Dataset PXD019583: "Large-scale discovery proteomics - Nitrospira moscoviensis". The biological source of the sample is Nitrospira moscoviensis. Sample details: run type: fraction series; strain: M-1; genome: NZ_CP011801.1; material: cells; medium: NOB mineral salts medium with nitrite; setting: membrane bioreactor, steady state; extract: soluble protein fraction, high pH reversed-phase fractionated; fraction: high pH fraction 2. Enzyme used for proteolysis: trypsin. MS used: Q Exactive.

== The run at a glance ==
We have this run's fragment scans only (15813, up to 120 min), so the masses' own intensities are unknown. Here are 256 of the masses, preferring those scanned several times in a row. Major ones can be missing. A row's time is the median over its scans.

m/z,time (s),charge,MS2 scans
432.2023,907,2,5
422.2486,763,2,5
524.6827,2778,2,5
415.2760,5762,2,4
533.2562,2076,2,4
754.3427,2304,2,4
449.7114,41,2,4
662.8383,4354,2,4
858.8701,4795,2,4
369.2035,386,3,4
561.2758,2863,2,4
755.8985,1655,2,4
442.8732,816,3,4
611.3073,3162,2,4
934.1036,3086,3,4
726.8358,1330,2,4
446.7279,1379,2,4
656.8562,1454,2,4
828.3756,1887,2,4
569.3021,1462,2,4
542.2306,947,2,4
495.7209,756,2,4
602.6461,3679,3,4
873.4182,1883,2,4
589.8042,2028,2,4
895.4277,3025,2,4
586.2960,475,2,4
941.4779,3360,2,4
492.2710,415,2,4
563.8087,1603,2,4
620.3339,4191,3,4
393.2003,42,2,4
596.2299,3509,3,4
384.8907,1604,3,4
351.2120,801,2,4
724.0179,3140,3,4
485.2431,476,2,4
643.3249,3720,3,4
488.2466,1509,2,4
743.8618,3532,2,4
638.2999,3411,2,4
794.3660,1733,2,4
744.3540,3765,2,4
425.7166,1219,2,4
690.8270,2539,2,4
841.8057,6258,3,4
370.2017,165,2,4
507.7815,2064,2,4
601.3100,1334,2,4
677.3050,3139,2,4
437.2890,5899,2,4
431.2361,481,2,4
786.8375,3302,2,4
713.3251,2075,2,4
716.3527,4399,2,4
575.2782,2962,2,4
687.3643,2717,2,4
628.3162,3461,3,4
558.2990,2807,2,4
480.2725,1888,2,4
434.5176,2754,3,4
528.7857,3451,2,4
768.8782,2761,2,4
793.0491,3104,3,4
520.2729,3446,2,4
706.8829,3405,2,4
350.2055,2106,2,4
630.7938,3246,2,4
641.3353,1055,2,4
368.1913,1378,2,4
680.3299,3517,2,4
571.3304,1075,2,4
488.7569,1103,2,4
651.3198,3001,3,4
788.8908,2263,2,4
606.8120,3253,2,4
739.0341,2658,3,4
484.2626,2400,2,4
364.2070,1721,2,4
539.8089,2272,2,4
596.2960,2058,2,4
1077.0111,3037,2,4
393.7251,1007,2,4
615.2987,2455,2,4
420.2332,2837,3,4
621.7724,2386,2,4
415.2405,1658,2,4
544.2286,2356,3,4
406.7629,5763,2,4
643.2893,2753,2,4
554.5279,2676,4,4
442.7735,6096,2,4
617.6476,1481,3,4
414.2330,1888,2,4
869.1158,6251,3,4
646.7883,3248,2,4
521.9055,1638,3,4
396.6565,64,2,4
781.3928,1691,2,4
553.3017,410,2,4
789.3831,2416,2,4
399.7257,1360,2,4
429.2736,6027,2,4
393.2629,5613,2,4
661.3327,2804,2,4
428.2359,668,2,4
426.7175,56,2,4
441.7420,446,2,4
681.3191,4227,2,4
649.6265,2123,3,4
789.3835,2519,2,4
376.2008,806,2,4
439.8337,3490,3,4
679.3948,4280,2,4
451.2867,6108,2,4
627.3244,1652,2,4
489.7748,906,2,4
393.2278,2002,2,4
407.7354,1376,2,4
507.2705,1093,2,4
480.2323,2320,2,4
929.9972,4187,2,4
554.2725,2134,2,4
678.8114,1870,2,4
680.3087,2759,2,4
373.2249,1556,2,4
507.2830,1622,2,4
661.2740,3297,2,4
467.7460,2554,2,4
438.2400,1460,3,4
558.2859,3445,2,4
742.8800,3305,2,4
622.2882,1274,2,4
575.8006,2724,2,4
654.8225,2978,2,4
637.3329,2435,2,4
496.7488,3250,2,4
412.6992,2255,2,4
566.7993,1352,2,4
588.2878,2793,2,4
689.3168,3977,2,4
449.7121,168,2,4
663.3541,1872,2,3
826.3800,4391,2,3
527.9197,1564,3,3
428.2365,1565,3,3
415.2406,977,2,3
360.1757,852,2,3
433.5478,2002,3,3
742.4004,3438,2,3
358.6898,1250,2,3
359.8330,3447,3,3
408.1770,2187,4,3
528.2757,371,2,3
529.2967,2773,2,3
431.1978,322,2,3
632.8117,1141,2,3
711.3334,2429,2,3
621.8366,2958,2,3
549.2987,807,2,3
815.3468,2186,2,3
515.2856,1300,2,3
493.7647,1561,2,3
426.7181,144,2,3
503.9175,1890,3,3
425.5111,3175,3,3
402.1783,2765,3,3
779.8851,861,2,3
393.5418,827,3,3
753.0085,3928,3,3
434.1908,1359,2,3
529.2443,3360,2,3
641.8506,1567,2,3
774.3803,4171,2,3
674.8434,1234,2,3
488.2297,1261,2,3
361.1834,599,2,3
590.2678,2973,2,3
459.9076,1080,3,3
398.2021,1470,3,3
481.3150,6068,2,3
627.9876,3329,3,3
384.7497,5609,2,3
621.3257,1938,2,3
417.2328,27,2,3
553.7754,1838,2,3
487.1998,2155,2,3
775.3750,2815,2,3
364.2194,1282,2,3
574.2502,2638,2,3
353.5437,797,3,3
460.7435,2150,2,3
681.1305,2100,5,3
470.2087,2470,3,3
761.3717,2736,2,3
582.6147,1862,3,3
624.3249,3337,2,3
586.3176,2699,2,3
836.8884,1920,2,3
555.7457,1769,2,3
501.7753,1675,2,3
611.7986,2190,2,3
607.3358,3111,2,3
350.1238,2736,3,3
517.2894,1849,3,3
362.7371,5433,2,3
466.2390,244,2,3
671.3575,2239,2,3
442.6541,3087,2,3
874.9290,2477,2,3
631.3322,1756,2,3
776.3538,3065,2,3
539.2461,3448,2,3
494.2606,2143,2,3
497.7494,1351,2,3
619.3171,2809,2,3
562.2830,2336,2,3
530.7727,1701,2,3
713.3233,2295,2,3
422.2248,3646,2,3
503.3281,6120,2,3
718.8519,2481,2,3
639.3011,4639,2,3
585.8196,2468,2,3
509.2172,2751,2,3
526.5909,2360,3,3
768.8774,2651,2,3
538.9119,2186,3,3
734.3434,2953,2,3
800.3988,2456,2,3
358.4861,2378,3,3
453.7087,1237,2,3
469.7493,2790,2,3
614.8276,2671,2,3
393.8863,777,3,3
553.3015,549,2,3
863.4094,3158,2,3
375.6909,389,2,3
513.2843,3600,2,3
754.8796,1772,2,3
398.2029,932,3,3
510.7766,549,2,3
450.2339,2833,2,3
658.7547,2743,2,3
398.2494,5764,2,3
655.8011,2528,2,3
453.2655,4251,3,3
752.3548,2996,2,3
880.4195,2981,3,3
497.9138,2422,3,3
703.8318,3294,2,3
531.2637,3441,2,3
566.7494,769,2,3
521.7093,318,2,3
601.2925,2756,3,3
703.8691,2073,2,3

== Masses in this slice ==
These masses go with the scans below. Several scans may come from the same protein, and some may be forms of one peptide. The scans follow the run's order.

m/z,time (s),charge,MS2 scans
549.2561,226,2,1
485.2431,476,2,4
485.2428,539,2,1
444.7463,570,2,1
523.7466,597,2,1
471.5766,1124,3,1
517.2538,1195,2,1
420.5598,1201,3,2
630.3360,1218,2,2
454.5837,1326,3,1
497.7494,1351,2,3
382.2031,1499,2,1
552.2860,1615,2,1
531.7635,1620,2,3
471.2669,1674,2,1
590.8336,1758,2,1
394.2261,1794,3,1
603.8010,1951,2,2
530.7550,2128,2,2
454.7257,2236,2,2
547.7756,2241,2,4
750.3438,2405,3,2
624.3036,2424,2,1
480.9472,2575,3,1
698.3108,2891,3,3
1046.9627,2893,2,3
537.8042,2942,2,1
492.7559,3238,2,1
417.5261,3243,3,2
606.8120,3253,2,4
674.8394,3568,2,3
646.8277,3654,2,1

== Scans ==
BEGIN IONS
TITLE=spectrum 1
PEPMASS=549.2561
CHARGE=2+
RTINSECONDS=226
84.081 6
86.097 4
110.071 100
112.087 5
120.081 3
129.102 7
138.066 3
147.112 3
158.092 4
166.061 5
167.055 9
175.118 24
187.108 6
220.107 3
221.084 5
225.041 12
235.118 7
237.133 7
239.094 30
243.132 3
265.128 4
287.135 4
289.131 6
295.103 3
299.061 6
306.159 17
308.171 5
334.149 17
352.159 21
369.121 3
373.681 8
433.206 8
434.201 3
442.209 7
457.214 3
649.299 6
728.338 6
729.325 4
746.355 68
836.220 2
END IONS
Annotation: y1 +R at 175.118; y5 at 649.299; y6 +P at 746.355; y6²⁺ at 373.681; y7²⁺ +H at 442.209; b3 +DVH at 352.159; y1-NH3 at 158.092; y6-H2O at 728.338; y6-NH3 at 729.325; y7-H2O²⁺ at 433.206; b3-H2O at 334.149; a2 at 187.108; int HP at 235.118; int VH at 237.133; immonium H at 110.071; immonium R-NH3 at 112.087
Top hit: DVHPSHYSR - 99%
From: DNA-directed RNA polymerase subunit beta (rpoB, A0A0K2GAJ6)

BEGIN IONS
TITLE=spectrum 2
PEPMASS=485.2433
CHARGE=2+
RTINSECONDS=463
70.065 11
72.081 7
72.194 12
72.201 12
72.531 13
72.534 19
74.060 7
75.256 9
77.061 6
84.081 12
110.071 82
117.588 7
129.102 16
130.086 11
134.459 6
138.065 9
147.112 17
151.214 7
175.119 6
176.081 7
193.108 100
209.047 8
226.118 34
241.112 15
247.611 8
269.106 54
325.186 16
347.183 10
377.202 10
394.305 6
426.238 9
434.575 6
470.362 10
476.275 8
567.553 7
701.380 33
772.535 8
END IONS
Annotation: y1 +K at 147.112; y3 +TE at 377.202; y4 +V at 476.275; y6 +PQ at 701.380; b2 +HM at 269.106; b4²⁺ +PQ at 247.611; y1-H2O at 129.102; y1-NH3 at 130.086; a2 at 241.112; int PQ at 226.118; int PQV at 325.186; immonium P at 70.065; immonium V at 72.081; immonium T at 74.060; immonium K-NH3 at 84.081; immonium H at 110.071
Top hit: HMPQVTEK - 99%
From: Corrinoid adenosyltransferase (yvqK, A0A0K2GBC6)

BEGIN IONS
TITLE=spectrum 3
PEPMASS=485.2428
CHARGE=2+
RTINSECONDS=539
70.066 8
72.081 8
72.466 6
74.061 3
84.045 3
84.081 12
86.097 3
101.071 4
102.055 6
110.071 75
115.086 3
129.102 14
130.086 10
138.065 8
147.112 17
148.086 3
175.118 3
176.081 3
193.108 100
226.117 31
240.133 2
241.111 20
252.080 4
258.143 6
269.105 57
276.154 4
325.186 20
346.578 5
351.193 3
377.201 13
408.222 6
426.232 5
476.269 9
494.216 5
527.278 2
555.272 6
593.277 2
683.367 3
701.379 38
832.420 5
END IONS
Same precursor as scan 2. The peaks in common include scan 2's b2, y1, y3, y4 and y6.
Annotation: y1 +K at 147.112; y2 +E at 276.154; y3 +T at 377.201; y4 +V at 476.269; y6 +PQ at 701.379; y6²⁺ at 351.193; y7 +M at 832.420; b2 +HM at 269.105; b4 +PQ at 494.216; y1-H2O at 129.102; y1-NH3 at 130.086; y2-H2O at 258.143; y6-H2O at 683.367; a2 at 241.111; int PQ at 226.117; int PQV at 325.186; int PQVT at 426.232; int PQVTE at 555.272; immonium P at 70.066; immonium V at 72.081; immonium T at 74.061; immonium E-H2O at 84.045; immonium K-NH3 at 84.081; immonium Q at 101.071; immonium E at 102.055; immonium H at 110.071
Top hit: HMPQVTEK - 99%
From: Corrinoid adenosyltransferase (yvqK, A0A0K2GBC6)

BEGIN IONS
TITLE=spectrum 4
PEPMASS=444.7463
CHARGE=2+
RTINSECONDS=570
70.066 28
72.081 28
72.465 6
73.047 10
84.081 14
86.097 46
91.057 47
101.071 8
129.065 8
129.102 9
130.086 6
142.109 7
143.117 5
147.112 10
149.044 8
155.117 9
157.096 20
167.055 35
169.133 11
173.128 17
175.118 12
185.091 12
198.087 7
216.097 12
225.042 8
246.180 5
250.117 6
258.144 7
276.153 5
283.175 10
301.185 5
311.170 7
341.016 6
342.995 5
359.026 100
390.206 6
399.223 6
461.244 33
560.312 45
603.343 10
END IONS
Annotation: y1 +R at 175.118; y3 +QS at 390.206; y4 +A at 461.244; y5 +V at 560.312; b2 +AG at 129.065; b3 +S at 216.097; b3-H2O at 198.087; b4-H2O at 311.170; a2 at 101.071; int GSI at 258.144; immonium V at 72.081; immonium L/I at 86.097
Top hit: AGSIVAQSR - 99%
From: Acetoacetate metabolism regulatory protein AtoC (atoC, A0A0K2GEA7)

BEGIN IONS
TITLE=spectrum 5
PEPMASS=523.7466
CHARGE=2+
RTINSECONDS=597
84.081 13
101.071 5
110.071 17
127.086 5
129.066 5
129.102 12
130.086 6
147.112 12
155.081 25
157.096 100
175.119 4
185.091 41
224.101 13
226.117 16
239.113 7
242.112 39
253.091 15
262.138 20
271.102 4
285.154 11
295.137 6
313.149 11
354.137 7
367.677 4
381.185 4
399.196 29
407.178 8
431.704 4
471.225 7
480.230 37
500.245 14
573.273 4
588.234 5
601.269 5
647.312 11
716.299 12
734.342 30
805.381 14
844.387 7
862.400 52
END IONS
Annotation: y1 +K at 147.112; y2 +D at 262.138; y3 +H at 399.196; y4 +T at 500.245; y5 +F at 647.312; y6 +S at 734.342; y6²⁺ at 367.677; y7 +A at 805.381; y8 +G at 862.400; y8²⁺ at 431.704; y9²⁺ +P at 480.230; b2 +SP at 185.091; b3 +G at 242.112; b4 +A at 313.149; y1-H2O at 129.102; y1-NH3 at 130.086; y3-H2O at 381.185; y8-H2O at 844.387; y9-H2O²⁺ at 471.225; b3-H2O at 224.101; b4-H2O at 295.137; a2 at 157.096; a4 at 285.154; int GA-CO at 101.071; int PG-CO at 127.086; int GA at 129.066; int PG at 155.081; int PGA at 226.117; int TH at 239.113; int HD at 253.091; int THD at 354.137; immonium K-NH3 at 84.081; immonium H at 110.071
Top hit: SPGASFTHDK - 99%
From: DNA-directed RNA polymerase subunit beta (rpoB, A0A0K2GAJ6)

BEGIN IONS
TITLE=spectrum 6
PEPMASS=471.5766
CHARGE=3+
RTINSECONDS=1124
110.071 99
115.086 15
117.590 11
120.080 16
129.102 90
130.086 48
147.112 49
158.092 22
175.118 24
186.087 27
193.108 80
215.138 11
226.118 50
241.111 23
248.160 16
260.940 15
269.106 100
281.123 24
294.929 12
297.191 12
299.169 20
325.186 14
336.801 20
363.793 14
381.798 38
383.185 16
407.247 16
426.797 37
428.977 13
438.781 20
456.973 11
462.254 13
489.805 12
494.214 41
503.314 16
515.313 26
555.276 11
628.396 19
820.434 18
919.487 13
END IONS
Compared with scan 2, the neutral mass is about 443.24 Da heavier. Shared peaks include scan 2's b2 and y1. Moved by the same mass: that scan's y3 to 820.434 (y7 here).
Annotation: y1 +K at 147.112; y2 +T at 248.160; y4 +DV at 462.254; y7 +TEK at 820.434; b2 +HM at 269.106; b4 +PQ at 494.214; y1-H2O at 129.102; y1-NH3 at 130.086; a2 at 241.111; int PQV at 325.186; int PQVTE at 555.276; immonium H at 110.071
Top hit: HMPQVTEKDVTK - 99%
From: Corrinoid adenosyltransferase (yvqK, A0A0K2GBC6)

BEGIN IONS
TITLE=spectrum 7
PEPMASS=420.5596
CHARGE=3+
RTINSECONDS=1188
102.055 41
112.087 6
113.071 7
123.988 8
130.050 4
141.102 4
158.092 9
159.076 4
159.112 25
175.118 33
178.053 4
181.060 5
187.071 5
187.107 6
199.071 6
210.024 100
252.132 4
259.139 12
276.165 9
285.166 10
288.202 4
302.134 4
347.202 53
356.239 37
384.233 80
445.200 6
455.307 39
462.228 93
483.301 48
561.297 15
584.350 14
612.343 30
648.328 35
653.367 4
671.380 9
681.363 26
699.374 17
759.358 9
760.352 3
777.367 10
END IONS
Annotation: y1 +R at 175.118; y2 +T at 276.165; y3 +A at 347.202; y4 +D at 462.228; y5 +V at 561.297; y6 +S at 648.328; y7 +E at 777.367; b3 +RAG at 285.166; b4 +V at 384.233; b5 +V at 483.301; b6 +E at 612.343; b7 +S at 699.374; y1-NH3 at 158.092; y2-NH3 at 259.139; y4-NH3 at 445.200; y7-H2O at 759.358; b7-H2O at 681.363; a4 at 356.239; a5 at 455.307; a6 at 584.350; a7 at 671.380; int DA-CO at 159.076; int SV-CO at 159.112; int DA at 187.071; int SV at 187.107; int SVD at 302.134; immonium E at 102.055; immonium R-NH3 at 112.087
Top hit: RAGVVESVDATR - 99%
From: DNA-directed RNA polymerase subunit beta (rpoB, A0A0K2GAJ6)

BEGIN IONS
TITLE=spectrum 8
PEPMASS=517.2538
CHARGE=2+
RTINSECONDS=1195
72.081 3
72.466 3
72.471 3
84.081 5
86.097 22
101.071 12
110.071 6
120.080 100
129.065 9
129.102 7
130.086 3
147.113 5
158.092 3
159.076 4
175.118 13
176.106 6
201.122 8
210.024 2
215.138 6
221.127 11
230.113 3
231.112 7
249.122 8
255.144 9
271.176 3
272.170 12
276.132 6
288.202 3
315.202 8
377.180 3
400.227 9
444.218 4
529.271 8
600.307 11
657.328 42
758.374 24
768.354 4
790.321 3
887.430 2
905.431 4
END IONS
Annotation: y1 +R at 175.118; y2 +P at 272.170; y3 +Q at 400.227; y4 +E at 529.271; y5 +A at 600.307; y6 +G at 657.328; y7 +T at 758.374; b2 +GA at 129.065; b3 +F at 276.132; b4 +T at 377.180; y1-NH3 at 158.092; y2-NH3 at 255.144; y8-H2O at 887.430; y8-H2O²⁺ at 444.218; a2 at 101.071; int TG at 159.076; int FT-CO at 221.127; int TGA at 230.113; int FT-H2O at 231.112; int FT at 249.122; immonium F at 120.080
Top hit: GAFTGAEQPR - 99%
From: Acetoacetate metabolism regulatory protein AtoC (atoC, A0A0K2GEA7)

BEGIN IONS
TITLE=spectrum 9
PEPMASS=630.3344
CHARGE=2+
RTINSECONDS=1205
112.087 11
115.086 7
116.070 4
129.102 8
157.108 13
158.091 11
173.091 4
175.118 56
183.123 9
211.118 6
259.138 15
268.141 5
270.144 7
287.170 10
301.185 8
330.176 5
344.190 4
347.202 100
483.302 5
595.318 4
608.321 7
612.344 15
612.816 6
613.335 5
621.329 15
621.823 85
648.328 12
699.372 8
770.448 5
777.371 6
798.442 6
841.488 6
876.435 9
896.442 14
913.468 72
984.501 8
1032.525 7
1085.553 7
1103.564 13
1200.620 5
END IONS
Same neutral mass as scan 7, in a different charge state and at about the same time. Shared peaks include scan 7's b5, b6, b7, y1, y3, y6 and y7.
Annotation: y1 +R at 175.118; y3 +AT at 347.202; y6 +SVD at 648.328; y7 +E at 777.371; y8 +V at 876.435; y10 +GV at 1032.525; y11 +A at 1103.564; b5 at 483.302; b6 +E at 612.344; b7 +S at 699.372; b8 +V at 798.442; b9 +D at 913.468; b10 +A at 984.501; b11 +T at 1085.553; y1-H2O at 157.108; y1-NH3 at 158.091; y2-NH3 at 259.138; y3-NH3 at 330.176; b2-NH3 at 211.118; b3-NH3 at 268.141; b6-NH3 at 595.318; b9-NH3 at 896.442; a8 at 770.448; parent-H2O²⁺ at 621.329; parent-NH3²⁺ at 621.823; int AT at 173.091; immonium R-NH3 at 112.087
Top hit: RAGVVESVDATR - 99%
From: DNA-directed RNA polymerase subunit beta (rpoB, A0A0K2GAJ6)

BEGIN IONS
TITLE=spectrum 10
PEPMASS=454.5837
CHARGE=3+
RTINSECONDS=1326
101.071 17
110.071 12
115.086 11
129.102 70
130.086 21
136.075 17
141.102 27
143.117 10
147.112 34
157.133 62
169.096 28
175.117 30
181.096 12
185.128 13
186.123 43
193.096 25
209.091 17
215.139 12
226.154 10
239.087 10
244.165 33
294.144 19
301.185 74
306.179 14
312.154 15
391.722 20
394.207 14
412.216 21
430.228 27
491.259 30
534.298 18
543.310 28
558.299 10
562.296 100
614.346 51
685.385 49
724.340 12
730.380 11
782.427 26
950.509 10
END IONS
Annotation: y1 +K at 147.112; y2 +P at 244.165; y3 +G at 301.185; y4 +E at 430.228; y5 +L at 543.310; y6 +A at 614.346; y7 +A at 685.385; y8²⁺ +P at 391.722; b4 at 412.216; y1-H2O at 129.102; y1-NH3 at 130.086; y2-H2O at 226.154; b2-H2O at 209.091; b4-H2O at 394.207; b5-H2O at 491.259; b6-H2O at 562.296; b8-H2O at 730.380; int PA-CO at 141.102; int AL-CO at 157.133; int PA at 169.096; int AL at 185.128; int GK at 186.123
Top hit: EPGKPAPAALEGPK - 99%
From: FlgO domain-containing protein (NITMOv2_1088, A0A0K2G9I6)

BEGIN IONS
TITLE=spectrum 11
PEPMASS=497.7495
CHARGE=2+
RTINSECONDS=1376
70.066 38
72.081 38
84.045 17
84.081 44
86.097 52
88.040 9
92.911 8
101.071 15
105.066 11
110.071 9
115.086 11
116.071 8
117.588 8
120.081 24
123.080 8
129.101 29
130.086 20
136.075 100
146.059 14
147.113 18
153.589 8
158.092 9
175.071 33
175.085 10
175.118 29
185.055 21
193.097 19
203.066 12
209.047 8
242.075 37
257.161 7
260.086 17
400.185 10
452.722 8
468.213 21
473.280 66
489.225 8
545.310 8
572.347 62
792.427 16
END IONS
Annotation: y1 +R at 175.118; y4 +VQA at 473.280; y5 +V at 572.347; y7 +GY at 792.427; b2 +DS at 203.066; b3 +G at 260.086; y1-NH3 at 158.092; b2-H2O at 185.055; b3-H2O at 242.075; a1 at 88.040; a2 at 175.071; immonium V at 72.081; immonium Q-NH3 at 84.045; immonium Q at 101.071; immonium Y at 136.075
Top hit: DSGYVVQAR - 99%
From: DNA-directed RNA polymerase subunit beta (rpoB, A0A0K2GAJ6)

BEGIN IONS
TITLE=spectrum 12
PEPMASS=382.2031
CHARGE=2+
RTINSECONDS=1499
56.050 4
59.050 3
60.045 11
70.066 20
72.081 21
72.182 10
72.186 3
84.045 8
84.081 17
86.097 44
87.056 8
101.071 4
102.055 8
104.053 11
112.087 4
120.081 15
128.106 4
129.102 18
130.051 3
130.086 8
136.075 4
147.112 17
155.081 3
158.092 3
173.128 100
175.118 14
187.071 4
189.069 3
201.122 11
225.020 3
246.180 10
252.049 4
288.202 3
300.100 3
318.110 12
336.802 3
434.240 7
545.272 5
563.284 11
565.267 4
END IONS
Annotation: y1 +K at 147.112; y2 +V at 246.180; y4 +GM at 434.240; y5 +E at 563.284; b2 +SL at 201.122; y1-H2O at 129.102; y1-NH3 at 130.086; y5-H2O at 545.272; a1 at 60.045; a2 at 173.128; int EG at 187.071; int GM at 189.069; int EGM-H2O at 300.100; int EGM at 318.110; immonium V at 72.081; immonium E-H2O at 84.045; immonium K-NH3 at 84.081; immonium L/I at 86.097; immonium E at 102.055; immonium M at 104.053
Top hit: SLEGMVK - 95%
From: Acetoacetate metabolism regulatory protein AtoC (atoC, A0A0K2GEA7)

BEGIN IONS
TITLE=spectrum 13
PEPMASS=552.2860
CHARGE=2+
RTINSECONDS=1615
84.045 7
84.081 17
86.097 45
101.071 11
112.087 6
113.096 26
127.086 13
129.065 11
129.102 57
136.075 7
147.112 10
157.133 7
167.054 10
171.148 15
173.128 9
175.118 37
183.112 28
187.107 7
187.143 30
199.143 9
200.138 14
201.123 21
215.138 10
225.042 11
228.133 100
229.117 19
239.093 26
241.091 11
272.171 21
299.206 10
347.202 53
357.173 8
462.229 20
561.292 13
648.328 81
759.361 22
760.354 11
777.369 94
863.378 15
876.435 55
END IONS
Against scan 9, this peptide measures about 156.10 Da lighter. Recurring here: that scan's y1, y3, y6, y7 and y8.
Annotation: y1 +R at 175.118; y3 +AT at 347.202; y4 +D at 462.229; y5 +V at 561.292; y6 +S at 648.328; y7 +E at 777.369; y8 +V at 876.435; b2 +AG at 129.065; b3 +V at 228.133; y7-H2O at 759.361; a2 at 101.071; a3 at 200.138; int VV-CO at 171.148; int SV at 187.107; int VV at 199.143; int VE-CO at 201.123; int VE at 229.117; immonium E-H2O at 84.045; immonium R-NH3 at 112.087
Top hit: AGVVESVDATR - 99%
From: DNA-directed RNA polymerase subunit beta (rpoB, A0A0K2GAJ6)

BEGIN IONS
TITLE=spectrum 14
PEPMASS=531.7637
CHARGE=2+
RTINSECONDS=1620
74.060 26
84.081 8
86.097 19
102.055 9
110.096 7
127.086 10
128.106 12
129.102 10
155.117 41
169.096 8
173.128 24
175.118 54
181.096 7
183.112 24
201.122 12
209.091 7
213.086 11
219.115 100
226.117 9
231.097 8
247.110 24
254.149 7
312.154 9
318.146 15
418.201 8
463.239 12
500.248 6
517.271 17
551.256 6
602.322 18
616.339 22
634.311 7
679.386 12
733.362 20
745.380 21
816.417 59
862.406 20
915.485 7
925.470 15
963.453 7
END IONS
Annotation: y1 +R at 175.118; y4 +NID at 517.271; y5 +V at 616.339; y6 +E at 745.380; y7 +A at 816.417; y8 +V at 915.485; b2 +M[Oxidation]V at 247.110; b3 +A at 318.146; y4-NH3 at 500.248; b2-CH4SO at 183.112; b3-CH4SO at 254.149; a2 at 219.115; immonium L/I at 86.097; immonium E at 102.055
Top hit: M[Oxidation]VAEVNIDR - 99%
From: Pyruvate:ferredoxin oxidoreductase epsilon subunit (porE, A0A0K2G8E5)

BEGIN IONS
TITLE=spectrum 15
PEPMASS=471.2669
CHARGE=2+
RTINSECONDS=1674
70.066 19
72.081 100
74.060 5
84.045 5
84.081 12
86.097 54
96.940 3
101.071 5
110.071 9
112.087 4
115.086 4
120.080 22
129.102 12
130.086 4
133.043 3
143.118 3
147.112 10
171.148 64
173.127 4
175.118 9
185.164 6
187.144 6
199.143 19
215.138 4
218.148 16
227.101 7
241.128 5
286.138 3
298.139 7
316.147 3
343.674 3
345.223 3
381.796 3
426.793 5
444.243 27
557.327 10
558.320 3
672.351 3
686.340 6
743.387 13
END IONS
Annotation: y1 +K at 147.112; y2 +A at 218.148; y4 +PE at 444.243; y5 +L at 557.327; y6 +D at 672.351; y7 +A at 743.387; b2 +VV at 199.143; y1-H2O at 129.102; y1-NH3 at 130.086; a2 at 171.148; int PE at 227.101; int VAD at 286.138; int PEA at 298.139; immonium P at 70.066; immonium V at 72.081; immonium E-H2O at 84.045; immonium K-NH3 at 84.081; immonium L/I at 86.097
Top hit: VVADLPEAK - 99%
From: histidine kinase (NITMOv2_2703, A0A0K2GE31)

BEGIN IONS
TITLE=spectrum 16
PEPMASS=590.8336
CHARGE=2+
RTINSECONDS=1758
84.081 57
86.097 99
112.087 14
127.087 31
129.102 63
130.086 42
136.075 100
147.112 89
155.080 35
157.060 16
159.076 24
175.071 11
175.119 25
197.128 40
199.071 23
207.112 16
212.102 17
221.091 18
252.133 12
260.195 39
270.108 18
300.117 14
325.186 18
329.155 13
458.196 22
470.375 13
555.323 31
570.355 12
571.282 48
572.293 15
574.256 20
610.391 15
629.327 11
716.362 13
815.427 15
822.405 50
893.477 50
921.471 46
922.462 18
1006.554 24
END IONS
Annotation: y1 +K at 147.112; y2 +I at 260.195; y6 at 610.391; b3 +RGD at 329.155; b4 +E at 458.196; b5 +L at 571.282; b8 +PPG at 822.405; b9 +V at 921.471; y1-H2O at 129.102; y1-NH3 at 130.086; y10-H2O at 1006.554; a9 at 893.477; int PPG at 252.133; immonium K-NH3 at 84.081; immonium L/I at 86.097; immonium R-NH3 at 112.087
Top hit: RGDELPPGVIK - 99%
From: DNA-directed RNA polymerase subunit beta (rpoB, A0A0K2GAJ6)

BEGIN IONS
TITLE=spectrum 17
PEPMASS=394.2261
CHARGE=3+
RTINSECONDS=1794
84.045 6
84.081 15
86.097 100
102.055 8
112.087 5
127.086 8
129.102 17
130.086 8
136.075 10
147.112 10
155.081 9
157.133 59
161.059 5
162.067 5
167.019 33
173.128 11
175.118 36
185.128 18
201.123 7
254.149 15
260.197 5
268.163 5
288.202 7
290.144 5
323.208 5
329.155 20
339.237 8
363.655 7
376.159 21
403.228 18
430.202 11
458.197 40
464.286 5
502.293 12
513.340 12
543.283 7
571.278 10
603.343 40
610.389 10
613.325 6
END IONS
The same neutral mass as scan 16, in a different charge state. Shared peaks include scan 16's b3, b4, b5, y1, y2 and y6.
Annotation: y1 +K at 147.112; y2 +I at 260.197; y5 +PGV at 513.340; y6 +P at 610.389; b3 +RGD at 329.155; b4 +E at 458.197; b5 +L at 571.278; y1-H2O at 129.102; y1-NH3 at 130.086; a4 at 430.202; a5 at 543.283; int PGV at 254.149; int PPGVI at 464.286; immonium E-H2O at 84.045; immonium K-NH3 at 84.081; immonium L/I at 86.097; immonium E at 102.055; immonium R-NH3 at 112.087
Top hit: RGDELPPGVIK - 99%
From: DNA-directed RNA polymerase subunit beta (rpoB, A0A0K2GAJ6)

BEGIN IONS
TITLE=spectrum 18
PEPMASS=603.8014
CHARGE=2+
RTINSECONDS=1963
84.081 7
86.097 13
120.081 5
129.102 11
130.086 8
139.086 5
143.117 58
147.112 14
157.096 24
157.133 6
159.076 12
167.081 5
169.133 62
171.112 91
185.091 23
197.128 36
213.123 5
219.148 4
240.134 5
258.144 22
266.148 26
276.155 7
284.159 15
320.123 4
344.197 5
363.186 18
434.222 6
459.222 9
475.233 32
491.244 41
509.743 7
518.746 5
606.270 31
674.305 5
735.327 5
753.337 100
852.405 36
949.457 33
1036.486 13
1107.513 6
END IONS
Annotation: y1 +K at 147.112; y2 +E at 276.155; y3 +S at 363.186; y4 +A at 434.222; y5 +G at 491.244; y6 +D at 606.270; y7 +F at 753.337; y8 +V at 852.405; y9 +P at 949.457; y9²⁺ at 475.233; y10 +S at 1036.486; y10²⁺ at 518.746; b2 +VA at 171.112; b3 +S at 258.144; y1-H2O at 129.102; y1-NH3 at 130.086; y7-H2O at 735.327; y10-H2O²⁺ at 509.743; b3-H2O at 240.134; a2 at 143.117; int SP-CO at 157.096; int AS at 159.076; int SP-H2O at 167.081; int PV-CO at 169.133; int SP at 185.091; int PV at 197.128; int SPV-H2O at 266.148; int SPV at 284.159; int FDG at 320.123; int PVF at 344.197; int PVFD at 459.222; immonium K-NH3 at 84.081; immonium F at 120.081
Top hit: VASPVFDGASEK - 99%
From: DNA-directed RNA polymerase subunit beta (rpoB, A0A0K2GAJ6)

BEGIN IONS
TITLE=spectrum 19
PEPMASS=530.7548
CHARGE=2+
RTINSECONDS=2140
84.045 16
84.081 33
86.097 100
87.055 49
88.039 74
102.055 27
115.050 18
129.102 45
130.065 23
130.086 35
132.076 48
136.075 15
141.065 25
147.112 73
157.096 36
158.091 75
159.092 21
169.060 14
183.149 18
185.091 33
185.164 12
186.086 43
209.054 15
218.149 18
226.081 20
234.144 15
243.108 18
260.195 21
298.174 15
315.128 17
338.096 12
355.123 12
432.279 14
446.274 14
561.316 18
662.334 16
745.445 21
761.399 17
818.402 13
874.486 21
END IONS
Annotation: y1 +K at 147.112; y2 +L at 260.195; y3 +W at 446.274; y6 +EQD at 818.402; b2 +NQ at 243.108; y1-H2O at 129.102; y1-NH3 at 130.086; b2-NH3 at 226.081; b3-NH3 at 355.123; a1 at 87.055; immonium E-H2O at 84.045; immonium K-NH3 at 84.081; immonium L/I at 86.097; immonium D at 88.039; immonium E at 102.055; immonium W at 159.092
Top hit: NQEQDWLK - 99%
From: histidine kinase (NITMOv2_2703, A0A0K2GE31)
Apparently also in the isolation window: NAEALETLAK (2+, m/z 530.29): b2 at 186.086; y2 at 218.149; b3 at 315.128; y4 at 432.279; y7 at 745.445; y8 at 874.486

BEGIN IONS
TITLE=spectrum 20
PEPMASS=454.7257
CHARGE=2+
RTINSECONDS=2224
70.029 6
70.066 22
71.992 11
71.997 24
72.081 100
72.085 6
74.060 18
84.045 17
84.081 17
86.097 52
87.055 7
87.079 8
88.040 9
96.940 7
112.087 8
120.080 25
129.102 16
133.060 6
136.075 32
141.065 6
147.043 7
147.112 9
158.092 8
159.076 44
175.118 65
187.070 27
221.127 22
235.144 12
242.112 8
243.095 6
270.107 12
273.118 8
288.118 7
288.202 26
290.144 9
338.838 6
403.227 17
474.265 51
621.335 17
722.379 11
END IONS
Annotation: y1 +R at 175.118; y2 +D at 290.144; y3 +I at 403.227; y4 +A at 474.265; y5 +F at 621.335; y6 +T at 722.379; b2 +DA at 187.070; b3 +T at 288.118; y1-NH3 at 158.092; y2-NH3 at 273.118; b3-H2O at 270.107; a1 at 88.040; a2 at 159.076; immonium T at 74.060; immonium L/I at 86.097; immonium R-NH3 at 112.087; immonium F at 120.080
Top hit: DATFAIDR - 99%
From: FlgO domain-containing protein (NITMOv2_1088, A0A0K2G9I6)

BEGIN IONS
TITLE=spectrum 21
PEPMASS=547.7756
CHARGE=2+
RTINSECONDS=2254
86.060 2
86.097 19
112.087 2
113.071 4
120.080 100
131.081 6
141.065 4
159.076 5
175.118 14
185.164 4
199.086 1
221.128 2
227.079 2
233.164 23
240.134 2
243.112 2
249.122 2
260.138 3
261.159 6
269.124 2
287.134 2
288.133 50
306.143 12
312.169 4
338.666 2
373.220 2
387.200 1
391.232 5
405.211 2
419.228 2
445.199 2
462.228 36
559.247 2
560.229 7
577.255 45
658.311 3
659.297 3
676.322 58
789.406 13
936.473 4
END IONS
Annotation: y1 +R at 175.118; y3 +TE at 405.211; y4 +G at 462.228; y5 +N[Deamidated] at 577.255; y6 +V at 676.322; y6²⁺ at 338.666; y7 +I at 789.406; y8 +F at 936.473; b2 +GT at 159.076; b3 +F at 306.143; b4 +I at 419.228; y2-NH3 at 287.134; y3-H2O at 387.200; y4-NH3 at 445.199; y5-H2O at 559.247; y5-NH3 at 560.229; y6-H2O at 658.311; y6-NH3 at 659.297; b2-H2O at 141.065; b3-H2O at 288.133; a2 at 131.081; a4 at 391.232; int TF-CO at 221.128; int FI-CO at 233.164; int TF at 249.122; int FI at 261.159; immonium L/I at 86.097; immonium R-NH3 at 112.087; immonium F at 120.080
Top hit: GTFIVN[Deamidated]GTER - 99%
From: DNA-directed RNA polymerase subunit beta (rpoB, A0A0K2GAJ6)

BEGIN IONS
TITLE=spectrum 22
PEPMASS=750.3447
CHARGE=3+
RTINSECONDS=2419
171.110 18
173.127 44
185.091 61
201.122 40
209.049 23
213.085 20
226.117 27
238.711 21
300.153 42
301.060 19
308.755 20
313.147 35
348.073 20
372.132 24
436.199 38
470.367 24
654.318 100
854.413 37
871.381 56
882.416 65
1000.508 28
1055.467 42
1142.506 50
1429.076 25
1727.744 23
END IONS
Annotation: y9 at 871.381; y9²⁺ at 436.199; y11 +PS at 1055.467; y12 +S at 1142.506; b6 at 654.318; b8 +PM at 882.416; a8 at 854.413
Top hit: REGPVDPMPQSPSPSDEGGGPR - 60%; none of these - 40%
From: Prokaryotic ubiquitin-like protein UBact (ubact, A0A0K2G9F6), if the peptide is right

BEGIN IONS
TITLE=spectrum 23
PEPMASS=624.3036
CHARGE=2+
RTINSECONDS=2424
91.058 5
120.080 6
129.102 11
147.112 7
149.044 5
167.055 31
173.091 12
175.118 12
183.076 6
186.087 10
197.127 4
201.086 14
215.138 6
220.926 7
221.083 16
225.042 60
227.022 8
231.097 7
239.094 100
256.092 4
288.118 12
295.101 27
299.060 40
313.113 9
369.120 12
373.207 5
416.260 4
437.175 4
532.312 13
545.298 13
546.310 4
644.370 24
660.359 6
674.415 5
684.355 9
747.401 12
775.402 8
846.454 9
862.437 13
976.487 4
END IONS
Annotation: y1 +R at 175.118; y3 +QL at 416.260; y4 +E at 545.298; y5 +V at 644.370; y6 +M at 775.402; y7 +S at 862.437; y8 +N at 976.487; b2 +EA at 201.086; b2-H2O at 183.076; a2 at 173.091
Top hit: EAANSMVEQLR - 99%
From: histidine kinase (NITMOv2_2703, A0A0K2GE31)

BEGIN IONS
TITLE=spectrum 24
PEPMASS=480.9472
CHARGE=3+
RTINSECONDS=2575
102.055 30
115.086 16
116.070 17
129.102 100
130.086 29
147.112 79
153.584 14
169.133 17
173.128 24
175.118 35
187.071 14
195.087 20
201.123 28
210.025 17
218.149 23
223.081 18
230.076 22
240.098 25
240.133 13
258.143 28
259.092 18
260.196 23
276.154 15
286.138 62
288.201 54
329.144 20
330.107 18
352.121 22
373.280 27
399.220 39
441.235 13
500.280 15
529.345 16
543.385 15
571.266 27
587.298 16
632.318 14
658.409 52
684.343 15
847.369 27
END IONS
Annotation: y1 +K at 147.112; y2 +I at 260.196; y3 +L at 373.280; y5 +AV at 543.385; y6 +D at 658.409; b2 +LS at 201.123; b5 +KEE at 587.298; y1-H2O at 129.102; y1-NH3 at 130.086; b4-NH3 at 441.235; a2 at 173.128; int VDA at 286.138; int DAVL at 399.220; immonium E at 102.055
Top hit: LSKEEPVDAVLIK - 99%
From: Corrinoid adenosyltransferase (yvqK, A0A0K2GBC6)

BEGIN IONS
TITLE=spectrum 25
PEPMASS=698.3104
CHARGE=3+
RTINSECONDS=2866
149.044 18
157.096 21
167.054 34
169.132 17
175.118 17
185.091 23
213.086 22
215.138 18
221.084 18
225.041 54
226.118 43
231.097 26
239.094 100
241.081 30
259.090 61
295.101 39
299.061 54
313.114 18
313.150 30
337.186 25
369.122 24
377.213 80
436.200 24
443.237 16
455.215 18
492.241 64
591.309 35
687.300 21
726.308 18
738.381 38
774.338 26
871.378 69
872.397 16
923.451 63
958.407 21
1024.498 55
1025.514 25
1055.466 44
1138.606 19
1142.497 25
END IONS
Annotation: y1 +R at 175.118; y5 at 443.237; y7 +DE at 687.300; y8 +S at 774.338; y9 +P at 871.378; y9²⁺ at 436.200; y10 +S at 958.407; y11 +P at 1055.466; y12 +S at 1142.497; b7 at 726.308; int PQS at 313.150
Top hit: EGPVDPMPQSPSPSDEGGGPR - 90%
From: Prokaryotic ubiquitin-like protein UBact (ubact, A0A0K2G9F6)

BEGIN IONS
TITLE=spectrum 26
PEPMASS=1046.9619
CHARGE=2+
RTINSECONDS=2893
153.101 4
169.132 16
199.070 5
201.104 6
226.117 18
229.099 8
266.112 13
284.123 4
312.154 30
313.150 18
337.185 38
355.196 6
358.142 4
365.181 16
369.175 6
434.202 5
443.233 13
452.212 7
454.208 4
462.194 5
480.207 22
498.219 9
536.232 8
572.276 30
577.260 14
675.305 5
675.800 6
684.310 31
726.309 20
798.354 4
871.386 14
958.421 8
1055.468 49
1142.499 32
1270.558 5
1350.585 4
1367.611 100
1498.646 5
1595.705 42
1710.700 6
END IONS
Same neutral mass as scan 25, in a different charge state and at about the same time. Shared peaks include scan 25's b7, y5, y9, y10, y11 and y12.
Annotation: y5 at 443.233; y6 +E at 572.276; y9 +PSD at 871.386; y10 +S at 958.421; y11 +P at 1055.468; y12 +S at 1142.499; y13 +Q at 1270.558; y14 +P at 1367.611; y14²⁺ at 684.310; y15 +M at 1498.646; y16 +P at 1595.705; y16²⁺ at 798.354; b3 +EGP at 284.123; b5 +VD at 498.219; b7 +PM at 726.309; y14-NH3 at 1350.585; y14-H2O²⁺ at 675.305; y14-NH3²⁺ at 675.800; b3-H2O at 266.112; b4-H2O at 365.181; b5-H2O at 480.207; b6-H2O at 577.260; int PM-CO at 201.104; int PQ at 226.117; int PM at 229.099; int PVD at 312.154; int PQS at 313.150; int GPVD at 369.175; int PMPQ at 454.208
Top hit: EGPVDPMPQSPSPSDEGGGPR - 99%
From: Prokaryotic ubiquitin-like protein UBact (ubact, A0A0K2G9F6)

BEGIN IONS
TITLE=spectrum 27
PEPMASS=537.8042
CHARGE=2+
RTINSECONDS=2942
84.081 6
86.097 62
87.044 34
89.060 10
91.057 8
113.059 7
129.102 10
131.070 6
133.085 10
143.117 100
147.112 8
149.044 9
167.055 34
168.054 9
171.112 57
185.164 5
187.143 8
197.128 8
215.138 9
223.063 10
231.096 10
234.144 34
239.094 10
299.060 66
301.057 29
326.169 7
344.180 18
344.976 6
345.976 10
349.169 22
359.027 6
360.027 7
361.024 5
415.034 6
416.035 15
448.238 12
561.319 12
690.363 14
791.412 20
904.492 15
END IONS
Annotation: y1 +K at 147.112; y2 +S at 234.144; y3 +D at 349.169; y4 +V at 448.238; y5 +L at 561.319; y6 +E at 690.363; y7 +T at 791.412; y8 +L at 904.492; b2 +AV at 171.112; y1-H2O at 129.102; a2 at 143.117; int LT-CO at 187.143; int LT-H2O at 197.128; int LT at 215.138; int TE at 231.096; int LTE-H2O at 326.169; int LTE at 344.180; immonium K-NH3 at 84.081; immonium L/I at 86.097
Top hit: AVLTELVDSK - 99%
From: DNA-directed RNA polymerase subunit beta (rpoB, A0A0K2GAJ6)

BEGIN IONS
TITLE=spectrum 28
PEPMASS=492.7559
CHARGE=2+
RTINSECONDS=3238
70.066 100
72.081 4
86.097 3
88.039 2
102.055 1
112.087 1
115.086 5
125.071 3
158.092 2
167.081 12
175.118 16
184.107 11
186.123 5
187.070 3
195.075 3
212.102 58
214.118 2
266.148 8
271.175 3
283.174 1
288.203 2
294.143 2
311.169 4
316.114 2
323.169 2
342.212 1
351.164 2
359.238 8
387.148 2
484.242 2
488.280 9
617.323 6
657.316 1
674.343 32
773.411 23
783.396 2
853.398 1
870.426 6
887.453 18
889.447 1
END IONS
Annotation: y1 +R at 175.118; y2 +L at 288.203; y3 +A at 359.238; y4 +E at 488.280; y5 +E at 617.323; y6 +G at 674.343; y7 +V at 773.411; y8 +N at 887.453; b2 +PN at 212.102; b3 +V at 311.169; y1-NH3 at 158.092; y2-NH3 at 271.175; y3-NH3 at 342.212; y6-NH3 at 657.316; y8-NH3 at 870.426; b2-NH3 at 195.075; b3-NH3 at 294.143; b4-NH3 at 351.164; a2 at 184.107; a3 at 283.174; parent-NH3²⁺ at 484.242; int NV-CO at 186.123; int GE at 187.070; int NV at 214.118; int GEE at 316.114; int GEEA at 387.148; immonium P at 70.066; immonium V at 72.081; immonium L/I at 86.097; immonium E at 102.055; immonium R-NH3 at 112.087
Top hit: PNVGEEALR - 99%
From: DNA-directed RNA polymerase subunit beta (rpoB, A0A0K2GAJ6)

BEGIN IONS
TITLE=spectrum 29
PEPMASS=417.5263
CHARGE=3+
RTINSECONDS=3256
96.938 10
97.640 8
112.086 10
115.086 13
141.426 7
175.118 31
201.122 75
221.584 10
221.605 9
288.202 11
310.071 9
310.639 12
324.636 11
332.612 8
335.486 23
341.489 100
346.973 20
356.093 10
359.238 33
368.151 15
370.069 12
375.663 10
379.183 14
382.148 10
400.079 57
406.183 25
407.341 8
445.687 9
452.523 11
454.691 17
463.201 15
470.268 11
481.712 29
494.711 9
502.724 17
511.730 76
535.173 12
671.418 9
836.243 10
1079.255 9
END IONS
Relative to scan 28, this peptide measures about 266.06 Da heavier. Shared peaks include that scan's y1, y2 and y3.
Annotation: y1 +R at 175.118; y2 +L at 288.202; y3 +A at 359.238; y7²⁺ at 406.183; y8²⁺ +N at 463.201; y9²⁺ +P at 511.730; y9³⁺ at 341.489; y10³⁺ +I at 379.183; y4-H2O at 470.268; y8-NH3²⁺ at 454.691; y9-H2O²⁺ at 502.724; a2 at 201.122; immonium R-NH3 at 112.086
Top hit: DIPNVGEEALR and a calcium ion in place of two protons (+37.947 Da), position not fixed by the fragments - 90%
From: DNA-directed RNA polymerase subunit beta (rpoB, A0A0K2GAJ6)

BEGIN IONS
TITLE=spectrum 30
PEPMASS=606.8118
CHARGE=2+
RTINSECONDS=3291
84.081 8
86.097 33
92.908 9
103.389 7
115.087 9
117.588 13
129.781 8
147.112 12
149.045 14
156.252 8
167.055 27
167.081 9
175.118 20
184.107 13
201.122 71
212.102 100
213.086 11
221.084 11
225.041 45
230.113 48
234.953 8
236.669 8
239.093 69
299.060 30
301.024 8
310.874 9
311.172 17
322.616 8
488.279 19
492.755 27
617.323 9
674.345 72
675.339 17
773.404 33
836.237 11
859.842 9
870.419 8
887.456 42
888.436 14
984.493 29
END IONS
Against scan 28, this peptide measures about 228.11 Da heavier. Recurring here: that scan's y1, y4, y5, y6, y7 and y8.
Annotation: y1 +R at 175.118; y4 +EAL at 488.279; y5 +E at 617.323; y6 +G at 674.345; y7 +V at 773.404; y8 +N at 887.456; y9 +P at 984.493; y9²⁺ at 492.755; y8-NH3 at 870.419; a2 at 201.122; int PNV at 311.172; immonium L/I at 86.097
Top hit: DIPNVGEEALR - 99%
From: DNA-directed RNA polymerase subunit beta (rpoB, A0A0K2GAJ6)

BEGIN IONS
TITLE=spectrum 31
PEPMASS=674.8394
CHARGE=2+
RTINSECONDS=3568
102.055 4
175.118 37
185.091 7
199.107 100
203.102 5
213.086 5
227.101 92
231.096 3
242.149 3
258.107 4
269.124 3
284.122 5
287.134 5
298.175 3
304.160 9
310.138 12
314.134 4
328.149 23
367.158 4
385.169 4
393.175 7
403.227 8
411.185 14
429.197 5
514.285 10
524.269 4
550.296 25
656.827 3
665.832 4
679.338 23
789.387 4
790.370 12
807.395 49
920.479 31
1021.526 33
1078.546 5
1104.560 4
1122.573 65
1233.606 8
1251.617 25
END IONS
Annotation: y1 +R at 175.118; y2 +E at 304.160; y3 +V at 403.227; y4 +F at 550.296; y5 +E at 679.338; y6 +Q at 807.395; y7 +L at 920.479; y8 +T at 1021.526; y9 +T at 1122.573; y10 +E at 1251.617; b2 +PE at 227.101; b3 +T at 328.149; b4 +T at 429.197; y2-NH3 at 287.134; y6-H2O at 789.387; y6-NH3 at 790.370; y9-H2O at 1104.560; y10-H2O at 1233.606; b3-H2O at 310.138; b4-H2O at 411.185; b5-H2O at 524.269; a2 at 199.107; parent-H2O²⁺ at 665.832; int TT-H2O at 185.091; int TT at 203.102; int ET-H2O at 213.086; int ET at 231.096; int LQ at 242.149; int QE at 258.107; immonium E at 102.055
Top hit: PETTLQEFVER - 99%
From: DNA-directed RNA polymerase subunit beta (rpoB, A0A0K2GAJ6)

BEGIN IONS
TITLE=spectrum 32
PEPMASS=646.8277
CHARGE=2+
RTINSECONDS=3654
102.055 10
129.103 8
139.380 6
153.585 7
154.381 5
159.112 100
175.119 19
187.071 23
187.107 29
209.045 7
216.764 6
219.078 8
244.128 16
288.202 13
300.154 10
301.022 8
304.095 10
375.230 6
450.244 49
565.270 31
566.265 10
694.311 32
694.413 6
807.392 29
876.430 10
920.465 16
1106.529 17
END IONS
Annotation: y1 +R at 175.119; y3 +QF at 450.244; y4 +N[Deamidated] at 565.270; y5 +E at 694.311; y6 +L at 807.392; b2 +SV at 187.107; b3 +G at 244.128; a2 at 159.112; int GE at 187.071; int GEL at 300.154; immonium E at 102.055
Top hit: SVGELLEN[Deamidated]QFR - 95%
From: DNA-directed RNA polymerase subunit beta (rpoB, A0A0K2GAJ6)

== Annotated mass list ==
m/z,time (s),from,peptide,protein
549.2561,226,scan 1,DVHPSHYSR,rpoB
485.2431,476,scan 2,HMPQVTEK,yvqK
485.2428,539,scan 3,HMPQVTEK,yvqK
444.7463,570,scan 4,AGSIVAQSR,atoC
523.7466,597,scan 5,SPGASFTHDK,rpoB
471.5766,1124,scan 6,HMPQVTEKDVTK,yvqK
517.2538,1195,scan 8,GAFTGAEQPR,atoC
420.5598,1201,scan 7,RAGVVESVDATR,rpoB
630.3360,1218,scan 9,RAGVVESVDATR,rpoB
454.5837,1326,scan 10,EPGKPAPAALEGPK,FlgO domain-containing protein (A0A0K2G9I6)
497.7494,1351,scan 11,DSGYVVQAR,rpoB
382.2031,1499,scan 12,SLEGMVK,atoC
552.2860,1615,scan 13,AGVVESVDATR,rpoB
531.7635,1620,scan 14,M[Oxidation]VAEVNIDR,porE
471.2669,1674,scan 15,VVADLPEAK,histidine kinase (A0A0K2GE31)
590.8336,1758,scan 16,RGDELPPGVIK,rpoB
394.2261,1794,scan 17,RGDELPPGVIK,rpoB
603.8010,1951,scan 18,VASPVFDGASEK,rpoB
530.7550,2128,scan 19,NQEQDWLK,histidine kinase (A0A0K2GE31)
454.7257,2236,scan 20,DATFAIDR,FlgO domain-containing protein (A0A0K2G9I6)
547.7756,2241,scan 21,GTFIVN[Deamidated]GTER,rpoB
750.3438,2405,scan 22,REGPVDPMPQSPSPSDEGGGPR (uncertain),"ubact, if the peptide is right"
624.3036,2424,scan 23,EAANSMVEQLR,histidine kinase (A0A0K2GE31)
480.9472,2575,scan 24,LSKEEPVDAVLIK,yvqK
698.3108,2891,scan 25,EGPVDPMPQSPSPSDEGGGPR,ubact
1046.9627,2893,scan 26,EGPVDPMPQSPSPSDEGGGPR,ubact
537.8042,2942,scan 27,AVLTELVDSK,rpoB
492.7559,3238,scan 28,PNVGEEALR,rpoB
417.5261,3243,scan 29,DIPNVGEEALR with a calcium ion in place of two protons (+37.947 Da); the site is not settled,rpoB
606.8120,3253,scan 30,DIPNVGEEALR,rpoB
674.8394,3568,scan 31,PETTLQEFVER,rpoB
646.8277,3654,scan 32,SVGELLEN[Deamidated]QFR,rpoB

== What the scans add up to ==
- Scans 1, 5, 7, 9, 11, 13, 16, 17, 18, 21, 27, 28, 29, 30, 31 and 32: 13 peptides of DNA-directed RNA polymerase subunit beta (rpoB, A0A0K2GAJ6). These scans cover residues 2-12, 140-149, 158-167, 304-313, 462-472, 556-564, 718-738, 861-871, 1066-1076 and 1156-1167 of its 1318 residues.
- Scans 2, 3, 6 and 24: 3 peptides of Corrinoid adenosyltransferase (yvqK, A0A0K2GBC6). These scans cover residues 92-103 and 150-162 of its 198 residues.
- Scans 4, 8 and 12: 3 peptides of Acetoacetate metabolism regulatory protein AtoC (atoC, A0A0K2GEA7). These scans cover residues 143-151, 221-230 and 289-295 of its 458 residues.
- Scans 10 and 20: 2 peptides of FlgO domain-containing protein (NITMOv2_1088, A0A0K2G9I6). These scans cover residues 172-185 and 301-308 of its 322 residues.
- Scans 15, 19 and 23: 3 peptides of histidine kinase (NITMOv2_2703, A0A0K2GE31). These scans cover residues 714-724, 1190-1197 and 1954-1962 of its 2099 residues.